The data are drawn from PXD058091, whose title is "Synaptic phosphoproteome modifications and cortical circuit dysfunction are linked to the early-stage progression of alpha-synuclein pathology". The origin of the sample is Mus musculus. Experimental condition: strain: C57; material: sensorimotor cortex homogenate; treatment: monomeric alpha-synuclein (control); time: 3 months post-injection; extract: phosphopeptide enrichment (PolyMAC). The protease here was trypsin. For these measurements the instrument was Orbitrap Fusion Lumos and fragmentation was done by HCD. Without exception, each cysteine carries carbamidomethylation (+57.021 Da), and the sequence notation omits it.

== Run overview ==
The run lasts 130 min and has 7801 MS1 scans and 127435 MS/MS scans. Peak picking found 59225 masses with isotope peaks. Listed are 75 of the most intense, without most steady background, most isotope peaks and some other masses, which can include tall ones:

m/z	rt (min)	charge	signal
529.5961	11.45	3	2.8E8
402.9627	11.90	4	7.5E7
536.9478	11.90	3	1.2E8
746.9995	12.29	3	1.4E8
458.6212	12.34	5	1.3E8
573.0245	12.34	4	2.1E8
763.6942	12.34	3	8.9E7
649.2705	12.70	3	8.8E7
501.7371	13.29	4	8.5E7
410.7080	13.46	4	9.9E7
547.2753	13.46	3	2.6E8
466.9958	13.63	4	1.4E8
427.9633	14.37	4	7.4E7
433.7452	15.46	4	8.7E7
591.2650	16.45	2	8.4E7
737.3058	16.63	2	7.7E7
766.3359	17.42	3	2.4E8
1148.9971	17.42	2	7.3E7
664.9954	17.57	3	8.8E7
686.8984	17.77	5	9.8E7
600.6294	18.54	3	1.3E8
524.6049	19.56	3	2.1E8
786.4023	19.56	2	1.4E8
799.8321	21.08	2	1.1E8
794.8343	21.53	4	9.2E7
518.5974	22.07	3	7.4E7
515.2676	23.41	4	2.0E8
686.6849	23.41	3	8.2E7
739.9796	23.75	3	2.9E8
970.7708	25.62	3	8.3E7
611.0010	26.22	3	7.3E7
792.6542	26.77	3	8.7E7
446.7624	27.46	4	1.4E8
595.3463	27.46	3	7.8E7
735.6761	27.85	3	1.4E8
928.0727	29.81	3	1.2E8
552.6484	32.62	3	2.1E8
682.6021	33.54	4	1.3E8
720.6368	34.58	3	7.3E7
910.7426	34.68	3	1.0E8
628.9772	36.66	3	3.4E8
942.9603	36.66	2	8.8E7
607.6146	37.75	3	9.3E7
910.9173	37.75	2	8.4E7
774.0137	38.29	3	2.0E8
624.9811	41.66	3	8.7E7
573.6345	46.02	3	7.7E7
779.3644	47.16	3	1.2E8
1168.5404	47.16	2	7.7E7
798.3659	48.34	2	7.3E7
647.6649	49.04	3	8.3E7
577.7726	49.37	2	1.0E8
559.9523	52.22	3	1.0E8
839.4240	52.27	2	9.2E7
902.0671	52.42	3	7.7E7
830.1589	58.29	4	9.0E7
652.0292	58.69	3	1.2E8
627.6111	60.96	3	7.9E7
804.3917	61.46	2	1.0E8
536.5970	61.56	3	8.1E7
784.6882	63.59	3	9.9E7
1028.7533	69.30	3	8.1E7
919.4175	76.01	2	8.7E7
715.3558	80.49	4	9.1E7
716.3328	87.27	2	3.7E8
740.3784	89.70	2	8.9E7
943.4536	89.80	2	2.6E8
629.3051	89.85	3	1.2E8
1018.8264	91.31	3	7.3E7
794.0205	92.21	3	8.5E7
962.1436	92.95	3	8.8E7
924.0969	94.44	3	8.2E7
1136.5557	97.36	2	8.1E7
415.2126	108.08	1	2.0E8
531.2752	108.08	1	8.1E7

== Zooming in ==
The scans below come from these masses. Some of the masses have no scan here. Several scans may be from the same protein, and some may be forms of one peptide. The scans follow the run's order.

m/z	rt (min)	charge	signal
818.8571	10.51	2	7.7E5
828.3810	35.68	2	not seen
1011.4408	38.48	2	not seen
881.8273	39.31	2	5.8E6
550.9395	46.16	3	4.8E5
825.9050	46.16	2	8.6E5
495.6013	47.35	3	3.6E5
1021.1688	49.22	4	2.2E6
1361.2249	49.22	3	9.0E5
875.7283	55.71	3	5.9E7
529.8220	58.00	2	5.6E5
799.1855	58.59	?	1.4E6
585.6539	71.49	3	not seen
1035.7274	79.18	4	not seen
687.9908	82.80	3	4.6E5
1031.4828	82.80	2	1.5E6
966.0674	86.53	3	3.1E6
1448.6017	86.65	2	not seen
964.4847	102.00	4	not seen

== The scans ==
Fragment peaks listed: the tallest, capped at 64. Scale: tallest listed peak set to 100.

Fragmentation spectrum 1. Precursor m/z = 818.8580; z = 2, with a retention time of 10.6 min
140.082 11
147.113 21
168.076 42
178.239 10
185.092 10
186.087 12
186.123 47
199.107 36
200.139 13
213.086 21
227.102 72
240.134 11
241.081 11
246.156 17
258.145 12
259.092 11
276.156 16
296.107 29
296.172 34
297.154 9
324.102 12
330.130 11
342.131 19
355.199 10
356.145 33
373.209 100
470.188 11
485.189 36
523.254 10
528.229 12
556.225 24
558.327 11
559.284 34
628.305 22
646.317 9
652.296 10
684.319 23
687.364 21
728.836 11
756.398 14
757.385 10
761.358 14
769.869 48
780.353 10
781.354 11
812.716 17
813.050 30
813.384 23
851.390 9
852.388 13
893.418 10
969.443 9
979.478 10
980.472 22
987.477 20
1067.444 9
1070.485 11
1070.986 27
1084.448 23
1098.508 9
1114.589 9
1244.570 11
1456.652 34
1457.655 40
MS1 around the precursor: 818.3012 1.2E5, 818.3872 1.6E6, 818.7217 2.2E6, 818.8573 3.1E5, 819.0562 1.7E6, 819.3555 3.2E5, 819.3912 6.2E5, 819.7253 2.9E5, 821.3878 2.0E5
Possible peptides: {"CYTTEKKS[+79.9663]PSEAR": 0.80, "CYTT[+79.9663]EKKSPSEAR": 0.05}
Ions assigned (first sequence): 246.16 [y2] | 559.28 [y5] | 324.10 [b2] | 628.31 [y6-H3PO4] | 756.40 [y7-H3PO4] | 1114.59 [y10-H3PO4] | 893.42 [b7-H2O] | 296.11 [a2] | 769.87 [parent-H3PO4++]
Likely co-fragmented peptide: QGKPEEEAKPDEQGQDEGKPEK (3+, m/z 818.39): 147.11 [y1] | 186.09 [b2] | 276.16 [y2] | 373.21 [y3] | 558.33 [y5] | 687.36 [y6] | 987.48 [y9] | 1244.57 [y11] | 1456.65 [y13]

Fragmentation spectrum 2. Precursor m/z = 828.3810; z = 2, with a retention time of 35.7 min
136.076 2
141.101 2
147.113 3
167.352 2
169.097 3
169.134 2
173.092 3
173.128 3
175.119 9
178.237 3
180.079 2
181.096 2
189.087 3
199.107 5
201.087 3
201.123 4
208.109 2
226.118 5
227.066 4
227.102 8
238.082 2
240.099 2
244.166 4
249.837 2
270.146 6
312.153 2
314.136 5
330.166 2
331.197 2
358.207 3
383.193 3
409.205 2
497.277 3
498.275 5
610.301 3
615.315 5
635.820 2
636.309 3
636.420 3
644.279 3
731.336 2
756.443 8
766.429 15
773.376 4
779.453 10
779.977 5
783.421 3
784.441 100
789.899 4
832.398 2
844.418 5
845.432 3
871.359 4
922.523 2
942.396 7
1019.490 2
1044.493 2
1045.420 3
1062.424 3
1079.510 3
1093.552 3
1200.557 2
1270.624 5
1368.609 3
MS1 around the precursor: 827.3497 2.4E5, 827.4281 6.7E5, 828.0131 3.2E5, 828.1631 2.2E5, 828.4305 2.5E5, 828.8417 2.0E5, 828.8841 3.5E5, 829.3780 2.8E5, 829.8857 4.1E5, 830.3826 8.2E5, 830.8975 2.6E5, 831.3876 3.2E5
Possible peptides: {"TSVPESIASAGTGS[+79.9663]PSK": 0.70, "TSVPESIASAGT[+79.9663]GSPSK": 0.15}
Ions assigned (first sequence): 147.11 [y1] | 331.20 [y3] | 871.36 [y9] | 942.40 [y10] | 1368.61 [y14] | 189.09 [b2] | 615.32 [y7-H3PO4] | 773.38 [y9-H3PO4] | 844.42 [y10-H3PO4] | 1270.62 [y14-H3PO4] | 635.82 [y14-H3PO4++] | 270.15 [b3-H2O]

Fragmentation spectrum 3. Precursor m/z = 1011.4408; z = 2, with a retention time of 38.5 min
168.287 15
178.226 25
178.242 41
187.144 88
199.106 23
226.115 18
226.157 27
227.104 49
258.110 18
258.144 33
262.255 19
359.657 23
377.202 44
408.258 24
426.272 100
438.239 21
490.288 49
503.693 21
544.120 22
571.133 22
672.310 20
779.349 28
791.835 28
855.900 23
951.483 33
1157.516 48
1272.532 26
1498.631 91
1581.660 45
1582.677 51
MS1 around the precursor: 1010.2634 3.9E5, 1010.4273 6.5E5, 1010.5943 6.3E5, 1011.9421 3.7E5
Possible peptides: {"TIKT[+79.9663]PEDGGYTCEITEK": 0.85, "T[+79.9663]IKTPEDGGYTCEITEK": 0.05}
Ions assigned (first sequence): 377.20 [y3] | 490.29 [y4] | 779.35 [y6] | 1157.52 [y10] | 1272.53 [y11] | 1498.63 [y13] | 258.14 [y2-H2O] | 1581.66 [y14-H3PO4] | 426.27 [b4-H3PO4] | 187.14 [a2] | 199.11 [internal-PE-CO] | 227.10 [internal-PE] | 1582.68 [y14-H3PO4 13C]

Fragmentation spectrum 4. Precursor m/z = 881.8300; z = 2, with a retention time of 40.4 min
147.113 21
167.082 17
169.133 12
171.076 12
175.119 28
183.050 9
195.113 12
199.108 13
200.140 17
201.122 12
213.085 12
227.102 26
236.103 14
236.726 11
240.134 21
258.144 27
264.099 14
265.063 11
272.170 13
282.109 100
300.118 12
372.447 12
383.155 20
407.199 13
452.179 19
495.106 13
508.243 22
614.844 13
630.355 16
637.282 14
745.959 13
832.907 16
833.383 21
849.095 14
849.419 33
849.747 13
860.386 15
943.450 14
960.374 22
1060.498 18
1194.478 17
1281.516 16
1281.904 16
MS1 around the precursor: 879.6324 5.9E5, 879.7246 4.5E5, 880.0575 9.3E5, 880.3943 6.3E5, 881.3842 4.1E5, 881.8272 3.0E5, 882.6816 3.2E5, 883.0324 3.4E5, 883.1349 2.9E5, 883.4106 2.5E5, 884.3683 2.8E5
Possible peptides: {"S[+79.9663]PDTSAYCYETMEK with an M+1 precursor": 0.90}
Ions assigned: 147.11 [y1] | 407.20 [y3] | 508.24 [y4] | 637.28 [y5] | 960.37 [y7] | 1194.48 [y9] | 1281.52 [y10] | 265.06 [b2] | 258.14 [y2-H2O] | 167.08 [b2-H3PO4] | 282.11 [b3-H3PO4] | 383.16 [b4-H3PO4]

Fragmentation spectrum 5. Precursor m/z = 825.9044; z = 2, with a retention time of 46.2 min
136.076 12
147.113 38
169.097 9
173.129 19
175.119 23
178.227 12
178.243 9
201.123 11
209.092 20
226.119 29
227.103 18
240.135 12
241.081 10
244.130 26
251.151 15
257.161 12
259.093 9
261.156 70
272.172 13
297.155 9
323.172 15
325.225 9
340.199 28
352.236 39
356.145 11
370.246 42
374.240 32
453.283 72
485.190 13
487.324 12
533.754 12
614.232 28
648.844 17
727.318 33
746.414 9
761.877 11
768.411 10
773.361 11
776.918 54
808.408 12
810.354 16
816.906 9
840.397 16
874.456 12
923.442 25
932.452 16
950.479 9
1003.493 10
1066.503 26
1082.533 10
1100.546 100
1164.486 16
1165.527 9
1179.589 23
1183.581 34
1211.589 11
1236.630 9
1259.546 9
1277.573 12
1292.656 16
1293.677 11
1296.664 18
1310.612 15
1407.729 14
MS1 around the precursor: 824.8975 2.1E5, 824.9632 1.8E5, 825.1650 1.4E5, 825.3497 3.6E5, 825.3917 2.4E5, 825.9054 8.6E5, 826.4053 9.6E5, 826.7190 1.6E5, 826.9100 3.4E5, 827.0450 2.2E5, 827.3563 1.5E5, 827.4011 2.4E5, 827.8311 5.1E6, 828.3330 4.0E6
Possible peptides: {"GAKLT[+79.9663]PEEEEILNK": 0.99}
Ions assigned: 147.11 [y1] | 261.16 [y2] | 374.24 [y3] | 487.32 [y4] | 874.46 [y7] | 1003.49 [y8] | 1100.55 [y9] | 761.88 [y12++] | 257.16 [b3] | 370.25 [b4] | 1164.49 [b10] | 1277.57 [b11] | 244.13 [y2-NH3] | 1082.53 [y9-H2O] | 1183.58 [y10-H3PO4] | 1296.66 [y11-H3PO4] | 648.84 [y11-H3PO4++] | 240.14 [b3-NH3] | 352.24 [b4-H2O] | 453.28 [b5-H3PO4] | 1066.50 [b10-H3PO4] | 533.75 [b10-H3PO4++] | 1179.59 [b11-H3PO4] | 1259.55 [b11-H2O] | 776.92 [parent-H3PO4++] | 816.91 [parent-H2O++] | 209.09 [internal-PE-H2O] | 227.10 [internal-PE] | 241.08 [internal-EE-H2O] | 259.09 [internal-EE] | 356.15 [internal-PEE] | 485.19 [internal-PEEE] | 614.23 [internal-PEEEE] | 727.32 [internal-PEEEEI]

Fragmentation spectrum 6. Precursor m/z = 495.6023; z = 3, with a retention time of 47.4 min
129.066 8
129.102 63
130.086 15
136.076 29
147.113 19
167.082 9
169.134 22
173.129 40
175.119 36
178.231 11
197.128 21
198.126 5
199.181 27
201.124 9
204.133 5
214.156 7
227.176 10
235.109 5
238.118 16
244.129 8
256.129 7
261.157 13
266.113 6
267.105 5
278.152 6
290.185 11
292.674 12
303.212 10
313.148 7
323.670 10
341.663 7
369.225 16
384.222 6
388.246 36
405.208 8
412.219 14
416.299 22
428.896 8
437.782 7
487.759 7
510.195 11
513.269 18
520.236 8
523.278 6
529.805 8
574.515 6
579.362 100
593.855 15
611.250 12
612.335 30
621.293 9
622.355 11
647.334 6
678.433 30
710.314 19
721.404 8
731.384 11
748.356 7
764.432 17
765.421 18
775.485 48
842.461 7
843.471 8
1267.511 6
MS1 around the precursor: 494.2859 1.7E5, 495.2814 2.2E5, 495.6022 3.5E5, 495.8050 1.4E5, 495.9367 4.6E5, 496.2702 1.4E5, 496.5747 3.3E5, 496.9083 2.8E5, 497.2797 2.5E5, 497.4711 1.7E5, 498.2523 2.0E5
Possible peptides: {"SIKS[+79.9663]DVPVYLKR": 0.99}
Ions assigned: 175.12 [y1] | 303.21 [y2] | 416.30 [y3] | 579.36 [y4] | 290.19 [y4++] | 678.43 [y5] | 775.49 [y6] | 388.25 [y6++] | 437.78 [y7++] | 428.90 [y10+++] | 201.12 [b2] | 611.25 [b5] | 710.31 [b6] | 529.81 [y9-H3PO4++] | 593.86 [y10-H3PO4++] | 513.27 [b5-H3PO4] | 612.34 [b6-H3PO4] | 647.33 [b11-NH3++] | 173.13 [a2] | 169.13 [internal-VP-CO] | 197.13 [internal-VP] | 510.20 [internal-KS[+79.9663]DV] | 136.08 [immonium Y]

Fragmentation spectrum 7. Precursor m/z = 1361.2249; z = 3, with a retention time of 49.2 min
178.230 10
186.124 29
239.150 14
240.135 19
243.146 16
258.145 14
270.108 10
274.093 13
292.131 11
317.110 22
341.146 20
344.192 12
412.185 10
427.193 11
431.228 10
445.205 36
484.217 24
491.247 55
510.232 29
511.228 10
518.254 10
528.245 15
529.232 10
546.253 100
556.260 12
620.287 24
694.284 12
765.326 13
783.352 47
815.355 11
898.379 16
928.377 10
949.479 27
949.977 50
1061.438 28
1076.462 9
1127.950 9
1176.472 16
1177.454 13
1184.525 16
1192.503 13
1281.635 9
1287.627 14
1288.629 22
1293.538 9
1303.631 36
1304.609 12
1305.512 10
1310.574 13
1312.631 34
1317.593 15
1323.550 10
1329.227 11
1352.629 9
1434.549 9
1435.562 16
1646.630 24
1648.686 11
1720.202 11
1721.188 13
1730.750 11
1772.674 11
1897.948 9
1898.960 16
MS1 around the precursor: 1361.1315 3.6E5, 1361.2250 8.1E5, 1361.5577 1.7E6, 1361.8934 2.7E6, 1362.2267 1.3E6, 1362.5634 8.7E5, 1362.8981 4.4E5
Possible peptides: {"DSGGKTPGDFNYAYQKPENAAGS[+79.9663]PDEEDYDYESQEK": 0.99}
Ions assigned: 491.25 [y4] | 620.29 [y5] | 783.35 [y6] | 898.38 [y7] | 1061.44 [y8] | 1176.47 [y9] | 1305.51 [y10] | 1434.55 [y11] | 1646.63 [y13] | 317.11 [b4] | 445.21 [b5] | 546.25 [b6] | 815.36 [b9] | 1076.46 [b11] | 1310.57 [b13] | 258.15 [y2-H2O] | 1772.67 [y15-H3PO4] | 1127.95 [y20-H3PO4++] | 427.19 [b5-H2O] | 528.25 [b6-H2O] | 529.23 [b6-NH3] | 1293.54 [b13-NH3] | 518.25 [a6] | 186.12 [internal-GK] | 243.15 [internal-GGK] | 270.11 [internal-PGD] | 292.13 [internal-YQ] | 341.15 [internal-PEN] | 344.19 [internal-GGKT] | 412.19 [internal-PENA] | 694.28 [internal-PGDFNY] | 1435.56 [y11 13C]

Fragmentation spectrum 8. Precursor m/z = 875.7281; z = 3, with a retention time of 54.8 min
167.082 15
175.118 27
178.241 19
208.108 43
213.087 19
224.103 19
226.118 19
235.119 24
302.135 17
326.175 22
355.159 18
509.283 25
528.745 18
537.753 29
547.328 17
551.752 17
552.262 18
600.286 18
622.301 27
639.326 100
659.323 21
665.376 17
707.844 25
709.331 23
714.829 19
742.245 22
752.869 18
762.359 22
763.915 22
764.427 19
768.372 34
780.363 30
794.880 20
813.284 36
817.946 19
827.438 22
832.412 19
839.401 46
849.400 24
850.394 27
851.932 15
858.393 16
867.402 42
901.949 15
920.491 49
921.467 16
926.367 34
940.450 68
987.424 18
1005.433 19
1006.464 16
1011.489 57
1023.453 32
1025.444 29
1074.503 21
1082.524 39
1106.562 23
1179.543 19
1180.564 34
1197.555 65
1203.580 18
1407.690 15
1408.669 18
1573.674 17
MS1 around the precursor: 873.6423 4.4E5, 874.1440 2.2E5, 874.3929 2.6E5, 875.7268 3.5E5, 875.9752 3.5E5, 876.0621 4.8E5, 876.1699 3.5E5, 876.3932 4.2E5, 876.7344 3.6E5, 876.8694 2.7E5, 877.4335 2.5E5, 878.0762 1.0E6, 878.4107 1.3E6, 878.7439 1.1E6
Possible peptides: {"ETAAAHQASSS[+79.9663]PPIDAATAEPYGFR": 0.75, "ETAAAHQASS[+79.9663]SPPIDAATAEPYGFR": 0.20, "ETAAAHQAS[+79.9663]SSPPIDAATAEPYGFR": 0.05}
Ions assigned (first sequence): 175.12 [y1] | 639.33 [y5] | 768.37 [y6] | 839.40 [y7] | 940.45 [y8] | 1011.49 [y9] | 1082.52 [y10] | 1197.56 [y11] | 1407.69 [y13] | 752.87 [y14++] | 302.14 [b3] | 709.33 [b7] | 780.36 [b8] | 867.40 [b9] | 622.30 [y5-NH3] | 1179.54 [y11-H2O] | 213.09 [b2-H2O] | 355.16 [b4-H2O] | 762.36 [b8-H2O] | 1023.45 [b11-H3PO4]

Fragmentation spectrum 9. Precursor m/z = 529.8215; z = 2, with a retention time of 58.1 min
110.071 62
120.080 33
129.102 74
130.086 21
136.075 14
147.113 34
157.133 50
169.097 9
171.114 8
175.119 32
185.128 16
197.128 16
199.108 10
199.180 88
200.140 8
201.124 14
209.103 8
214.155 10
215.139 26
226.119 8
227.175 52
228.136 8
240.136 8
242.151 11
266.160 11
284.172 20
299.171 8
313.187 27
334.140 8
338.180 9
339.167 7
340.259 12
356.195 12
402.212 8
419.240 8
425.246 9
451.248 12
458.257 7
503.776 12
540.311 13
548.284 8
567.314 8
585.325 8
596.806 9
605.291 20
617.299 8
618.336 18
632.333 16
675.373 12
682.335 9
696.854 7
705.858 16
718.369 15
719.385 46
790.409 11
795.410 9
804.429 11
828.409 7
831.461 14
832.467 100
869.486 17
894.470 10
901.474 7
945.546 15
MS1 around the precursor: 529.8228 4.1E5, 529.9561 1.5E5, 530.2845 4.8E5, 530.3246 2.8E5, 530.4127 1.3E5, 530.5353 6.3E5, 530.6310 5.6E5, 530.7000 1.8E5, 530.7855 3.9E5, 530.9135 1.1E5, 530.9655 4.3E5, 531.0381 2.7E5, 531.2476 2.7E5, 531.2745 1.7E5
Possible peptides: {"IILTAQPFR": 0.90}
Ions assigned: 175.12 [y1] | 419.24 [y3] | 618.34 [y5] | 719.39 [y6] | 832.47 [y7] | 945.55 [y8] | 227.18 [b2] | 340.26 [b3] | 402.21 [y3-NH3] | 199.18 [a2] | 120.08 [immonium F]

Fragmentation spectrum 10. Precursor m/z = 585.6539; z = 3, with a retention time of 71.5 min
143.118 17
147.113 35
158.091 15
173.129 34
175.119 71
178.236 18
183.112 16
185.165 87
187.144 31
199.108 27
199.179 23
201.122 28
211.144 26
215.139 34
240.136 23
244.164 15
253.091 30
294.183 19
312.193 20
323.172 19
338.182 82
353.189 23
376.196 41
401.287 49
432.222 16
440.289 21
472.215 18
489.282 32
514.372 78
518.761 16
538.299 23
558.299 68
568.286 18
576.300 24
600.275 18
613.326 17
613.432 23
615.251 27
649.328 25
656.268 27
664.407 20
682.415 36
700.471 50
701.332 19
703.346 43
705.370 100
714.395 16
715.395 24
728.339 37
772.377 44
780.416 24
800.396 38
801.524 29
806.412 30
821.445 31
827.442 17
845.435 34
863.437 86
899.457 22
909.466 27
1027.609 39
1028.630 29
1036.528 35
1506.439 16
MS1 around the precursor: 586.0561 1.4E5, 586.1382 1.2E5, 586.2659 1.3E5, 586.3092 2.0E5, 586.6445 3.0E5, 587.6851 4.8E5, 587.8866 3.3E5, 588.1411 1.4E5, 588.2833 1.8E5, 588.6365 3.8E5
Possible peptides: {"LSFQHDPETSVLILR": 0.99}
Ions assigned: 175.12 [y1] | 401.29 [y3] | 514.37 [y4] | 613.43 [y5] | 700.47 [y6] | 801.52 [y7] | 1027.61 [y9] | 821.45 [y14++] | 201.12 [b2] | 728.34 [b6] | 158.09 [y1-NH3] | 183.11 [b2-H2O] | 173.13 [a2]

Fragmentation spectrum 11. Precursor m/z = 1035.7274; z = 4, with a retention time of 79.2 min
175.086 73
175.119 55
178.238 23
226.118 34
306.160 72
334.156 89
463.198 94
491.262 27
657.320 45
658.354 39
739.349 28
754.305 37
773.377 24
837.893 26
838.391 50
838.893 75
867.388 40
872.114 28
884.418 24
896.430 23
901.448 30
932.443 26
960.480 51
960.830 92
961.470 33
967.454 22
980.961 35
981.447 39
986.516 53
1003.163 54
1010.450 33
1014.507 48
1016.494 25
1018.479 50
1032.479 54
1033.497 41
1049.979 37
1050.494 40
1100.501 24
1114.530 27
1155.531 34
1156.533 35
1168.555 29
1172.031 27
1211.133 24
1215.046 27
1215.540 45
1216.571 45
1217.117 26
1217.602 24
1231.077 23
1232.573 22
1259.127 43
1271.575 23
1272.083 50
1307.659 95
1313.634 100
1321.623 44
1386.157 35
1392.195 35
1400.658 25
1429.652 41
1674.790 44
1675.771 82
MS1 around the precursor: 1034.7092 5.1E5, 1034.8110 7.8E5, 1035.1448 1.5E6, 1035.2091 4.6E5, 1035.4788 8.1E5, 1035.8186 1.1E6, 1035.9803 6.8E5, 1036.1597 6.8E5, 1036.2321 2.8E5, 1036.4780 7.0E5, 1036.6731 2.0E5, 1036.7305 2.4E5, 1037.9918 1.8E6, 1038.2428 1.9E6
Possible peptides: {"QS[+79.9663]PDHPTLGASVLHITENGPTEVDYSPSDIQDSSLSHK with an M+1 precursor": 0.20, "QSPDHPT[+79.9663]LGASVLHITEN[+0.9840]GPTEVDYSPSDIQDSSLSHK": 0.20, "QSPDHPT[+79.9663]LGASVLHITENGPTEVDYSPSDIQDSSLSHK with an M+1 precursor": 0.05, "QSPDHPTLGAS[+79.9663]VLHITENGPTEVDYSPSDIQDSSLSHK with an M+1 precursor": 0.05}
Ions assigned (first sequence): 658.35 [y6] | 773.38 [y7] | 901.45 [y8] | 1014.51 [y9] | 1216.57 [y11] | 1313.63 [y12] | 657.32 [y12++] | 1400.66 [y13] | 932.44 [b17++] | 1231.08 [b23++] | 884.42 [y8-NH3] | 980.96 [b18-NH3++]

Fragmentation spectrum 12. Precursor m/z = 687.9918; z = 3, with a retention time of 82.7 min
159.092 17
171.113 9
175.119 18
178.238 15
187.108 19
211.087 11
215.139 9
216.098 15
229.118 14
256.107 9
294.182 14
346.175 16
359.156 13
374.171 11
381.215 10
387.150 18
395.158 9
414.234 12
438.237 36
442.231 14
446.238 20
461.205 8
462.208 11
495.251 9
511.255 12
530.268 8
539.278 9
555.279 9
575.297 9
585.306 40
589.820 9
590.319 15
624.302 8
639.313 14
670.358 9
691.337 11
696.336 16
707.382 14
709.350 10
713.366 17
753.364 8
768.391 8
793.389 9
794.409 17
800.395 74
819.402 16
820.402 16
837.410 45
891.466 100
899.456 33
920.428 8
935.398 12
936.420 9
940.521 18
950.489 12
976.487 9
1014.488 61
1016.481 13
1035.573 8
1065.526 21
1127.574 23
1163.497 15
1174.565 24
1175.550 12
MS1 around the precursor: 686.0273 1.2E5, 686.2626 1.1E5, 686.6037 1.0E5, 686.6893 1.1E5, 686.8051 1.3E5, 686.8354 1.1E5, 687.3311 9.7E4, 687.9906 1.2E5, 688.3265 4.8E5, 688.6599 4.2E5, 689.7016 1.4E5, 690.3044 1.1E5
Possible peptides: {"LGGDVS[+79.9663]PTQIDVSQFGSFK": 0.95, "LGGDVSPT[+79.9663]QIDVSQFGSFK": 0.05}
Ions assigned (first sequence): 294.18 [y2] | 381.22 [y3] | 438.24 [y4] | 585.31 [y5] | 713.37 [y6] | 800.40 [y7] | 899.46 [y8] | 1014.49 [y9] | 1127.57 [y10] | 171.11 [b2] | 442.23 [b5] | 935.40 [b9] | 1163.50 [b11] | 696.34 [y6-NH3] | 555.28 [y10-H2O++] | 511.26 [b6-H3PO4] | 709.35 [b8-H3PO4] | 837.41 [b9-H3PO4] | 950.49 [b10-H3PO4] | 1065.53 [b11-H3PO4] | 414.23 [a5] | 187.11 [internal-VS] | 216.10 [internal-SQ] | 229.12 [internal-ID]

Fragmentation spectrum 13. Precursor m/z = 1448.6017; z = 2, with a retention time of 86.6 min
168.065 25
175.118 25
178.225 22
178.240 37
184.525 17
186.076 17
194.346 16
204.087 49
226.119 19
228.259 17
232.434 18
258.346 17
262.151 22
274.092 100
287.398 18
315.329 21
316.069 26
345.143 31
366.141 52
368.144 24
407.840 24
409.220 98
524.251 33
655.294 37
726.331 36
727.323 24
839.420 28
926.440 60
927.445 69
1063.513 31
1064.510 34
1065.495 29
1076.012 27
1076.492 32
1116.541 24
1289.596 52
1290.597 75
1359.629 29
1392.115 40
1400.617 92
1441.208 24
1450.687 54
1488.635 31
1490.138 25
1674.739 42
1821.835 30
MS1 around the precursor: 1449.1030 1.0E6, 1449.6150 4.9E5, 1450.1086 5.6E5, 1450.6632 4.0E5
Possible peptides: {"SEQSSMSIEFGQES[+79.9663]PEHSLAMDFSR": 0.65, "SEQS[+79.9663]SMSIEFGQESPEHSLAMDFSR": 0.10, "SEQSS[+79.9663]MSIEFGQESPEHSLAMDFSR": 0.05, "SEQSSMS[+79.9663]IEFGQESPEHSLAMDFSR": 0.05}
Ions assigned (first sequence): 175.12 [y1] | 262.15 [y2] | 409.22 [y3] | 524.25 [y4] | 655.29 [y5] | 726.33 [y6] | 839.42 [y7] | 926.44 [y8] | 1063.51 [y9] | 1289.60 [y11] | 345.14 [b3] | 927.45 [y8 13C] | 1064.51 [y9 13C] | 1290.60 [y11 13C]

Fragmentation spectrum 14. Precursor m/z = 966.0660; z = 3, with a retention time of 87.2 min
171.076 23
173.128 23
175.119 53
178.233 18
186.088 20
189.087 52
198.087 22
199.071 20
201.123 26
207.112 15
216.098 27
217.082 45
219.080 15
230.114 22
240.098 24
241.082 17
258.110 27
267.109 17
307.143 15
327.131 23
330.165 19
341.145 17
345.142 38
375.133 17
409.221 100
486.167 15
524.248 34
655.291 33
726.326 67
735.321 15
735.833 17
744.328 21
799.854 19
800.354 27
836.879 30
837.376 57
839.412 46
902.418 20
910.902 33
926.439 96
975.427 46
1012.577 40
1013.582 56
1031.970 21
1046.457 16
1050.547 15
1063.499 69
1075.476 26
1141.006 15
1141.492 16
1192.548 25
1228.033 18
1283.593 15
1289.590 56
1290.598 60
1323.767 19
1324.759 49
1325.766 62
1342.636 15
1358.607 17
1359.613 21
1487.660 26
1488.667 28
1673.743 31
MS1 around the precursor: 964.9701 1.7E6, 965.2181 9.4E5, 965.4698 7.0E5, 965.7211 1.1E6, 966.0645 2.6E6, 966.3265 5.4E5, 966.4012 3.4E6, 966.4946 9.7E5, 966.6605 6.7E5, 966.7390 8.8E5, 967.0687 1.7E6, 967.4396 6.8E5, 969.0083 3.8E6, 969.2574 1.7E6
Possible peptides: {"SEQSSMSIEFGQES[+79.9663]PEHSLAMDFSR": 0.98}
Ions assigned: 175.12 [y1] | 409.22 [y3] | 524.25 [y4] | 655.29 [y5] | 726.33 [y6] | 839.41 [y7] | 926.44 [y8] | 1063.50 [y9] | 1192.55 [y10] | 1289.59 [y11] | 217.08 [b2] | 345.14 [b3] | 1358.61 [y12-H3PO4] | 1487.66 [y13-H3PO4] | 744.33 [y13-H3PO4++] | 836.88 [y15-H3PO4++] | 199.07 [b2-H2O] | 327.13 [b3-H2O] | 189.09 [a2] | 173.13 [internal-SI-CO] | 186.09 [internal-GQ] | 198.09 [internal-QS-H2O] | 201.12 [internal-SI] | 216.10 [internal-QS] | 219.08 [internal-SM] | 230.11 [internal-EQ-CO] | 240.10 [internal-EQ-H2O] | 258.11 [internal-EQ] | 267.11 [internal-EH] | 330.17 [internal-SIE] | 837.38 [y15-H3PO4++ 13C] | 1290.60 [y11 13C] | 1359.61 [y12-H3PO4 13C] | 1488.67 [y13-H3PO4 13C]

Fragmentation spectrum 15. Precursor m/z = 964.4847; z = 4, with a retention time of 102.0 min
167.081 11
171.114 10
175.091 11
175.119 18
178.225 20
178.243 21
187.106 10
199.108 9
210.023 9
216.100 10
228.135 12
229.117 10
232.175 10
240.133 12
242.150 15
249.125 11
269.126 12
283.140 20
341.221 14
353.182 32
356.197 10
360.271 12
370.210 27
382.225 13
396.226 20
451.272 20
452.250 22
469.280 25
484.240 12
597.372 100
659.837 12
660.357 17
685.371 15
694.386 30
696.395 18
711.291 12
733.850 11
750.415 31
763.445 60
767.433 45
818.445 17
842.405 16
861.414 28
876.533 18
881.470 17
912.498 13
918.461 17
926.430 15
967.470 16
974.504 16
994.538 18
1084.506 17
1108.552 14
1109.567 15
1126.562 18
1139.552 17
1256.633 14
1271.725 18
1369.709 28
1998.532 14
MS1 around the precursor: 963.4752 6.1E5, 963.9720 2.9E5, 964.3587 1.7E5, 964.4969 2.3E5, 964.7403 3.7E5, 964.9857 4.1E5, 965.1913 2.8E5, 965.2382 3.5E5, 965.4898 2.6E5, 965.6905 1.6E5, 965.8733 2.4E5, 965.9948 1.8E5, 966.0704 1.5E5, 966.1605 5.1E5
Possible peptides: {"QLQVINAMIDPDGTLEALNNMGFPNAILPS[+79.9663]PPKQK": 0.90}
Ions assigned: 597.37 [y5] | 861.41 [y7] | 974.50 [y8] | 1369.71 [y12] | 685.37 [y12++] | 242.15 [b2] | 370.21 [b3] | 469.28 [b4] | 696.40 [b6] | 767.43 [b7] | 763.45 [y7-H3PO4] | 382.23 [y7-H3PO4++] | 876.53 [y8-H3PO4] | 1271.73 [y12-H3PO4] | 353.18 [b3-NH3] | 451.27 [b4-H2O] | 452.25 [b4-NH3] | 750.42 [b7-NH3] | 881.47 [b8-NH3] | 994.54 [b9-NH3] | 1109.57 [b10-NH3] | 228.14 [internal-QV] | 229.12 [internal-ID] | 283.14 [internal-PNA] | 396.23 [internal-PNAI] | 484.24 [internal-PDGTL]

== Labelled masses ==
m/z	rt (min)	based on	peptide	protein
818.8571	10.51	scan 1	CYTTEKKS[+79.9663]PSEAR (site uncertain)	Map1b
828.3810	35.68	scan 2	TSVPESIASAGTGS[+79.9663]PSK (site uncertain)	Limch1
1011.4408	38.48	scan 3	TIKT[+79.9663]PEDGGYTCEITEK (site uncertain)	Map1b
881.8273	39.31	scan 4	S[+79.9663]PDTSAYCYETMEK with an M+1 precursor	Map1b
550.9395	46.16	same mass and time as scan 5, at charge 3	GAKLT[+79.9663]PEEEEILNK	Rps8
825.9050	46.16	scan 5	GAKLT[+79.9663]PEEEEILNK	Rps8
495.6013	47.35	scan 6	SIKS[+79.9663]DVPVYLKR	Cep170
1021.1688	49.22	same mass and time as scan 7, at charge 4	DSGGKTPGDFNYAYQKPENAAGS[+79.9663]PDEEDYDYESQEK	Map1b
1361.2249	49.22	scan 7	DSGGKTPGDFNYAYQKPENAAGS[+79.9663]PDEEDYDYESQEK	Map1b
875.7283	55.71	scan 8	ETAAAHQASSS[+79.9663]PPIDAATAEPYGFR (site uncertain)	Map1b
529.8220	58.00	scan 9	IILTAQPFR	Ganab
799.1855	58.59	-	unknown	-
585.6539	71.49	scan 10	LSFQHDPETSVLILR	Ganab
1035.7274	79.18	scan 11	QS[+79.9663]PDHPTLGASVLHITENGPTEVDYSPSDIQDSSLSHK with an M+1 precursor (only a guess)	Map1b, if the peptide is right
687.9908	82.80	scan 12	LGGDVS[+79.9663]PTQIDVSQFGSFK (site uncertain)	Map1b
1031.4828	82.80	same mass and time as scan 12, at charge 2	LGGDVS[+79.9663]PTQIDVSQFGSFK (site uncertain)	Map1b
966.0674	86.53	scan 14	SEQSSMSIEFGQES[+79.9663]PEHSLAMDFSR	Map1b
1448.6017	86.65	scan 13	SEQSSMSIEFGQES[+79.9663]PEHSLAMDFSR (site uncertain)	Map1b
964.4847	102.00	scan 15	QLQVINAMIDPDGTLEALNNMGFPNAILPS[+79.9663]PPKQK	Cep170

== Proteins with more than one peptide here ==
- Scans 1, 3, 4, 7, 8, 12, 13 and 14: 7 peptides of Microtubule-associated protein 1B (Map1b, P14873). These scans cover residues 1492-1510, 1636-1660, 1805-1829, 1855-1890, 1925-1941, 2030-2043 and 2061-2073 of its 2464 residues. Scan 11 may belong here too.
- Scans 6 and 15: 2 peptides of Centrosomal protein of 170 kDa (Cep170, Q6A065). These scans cover residues 355-366 and 1486-1520 of its 1588 residues.
- Scans 9 and 10: 2 peptides of Neutral alpha-glucosidase AB (Ganab, Q8BHN3). These scans cover residues 149-157 and 915-929 of its 944 residues.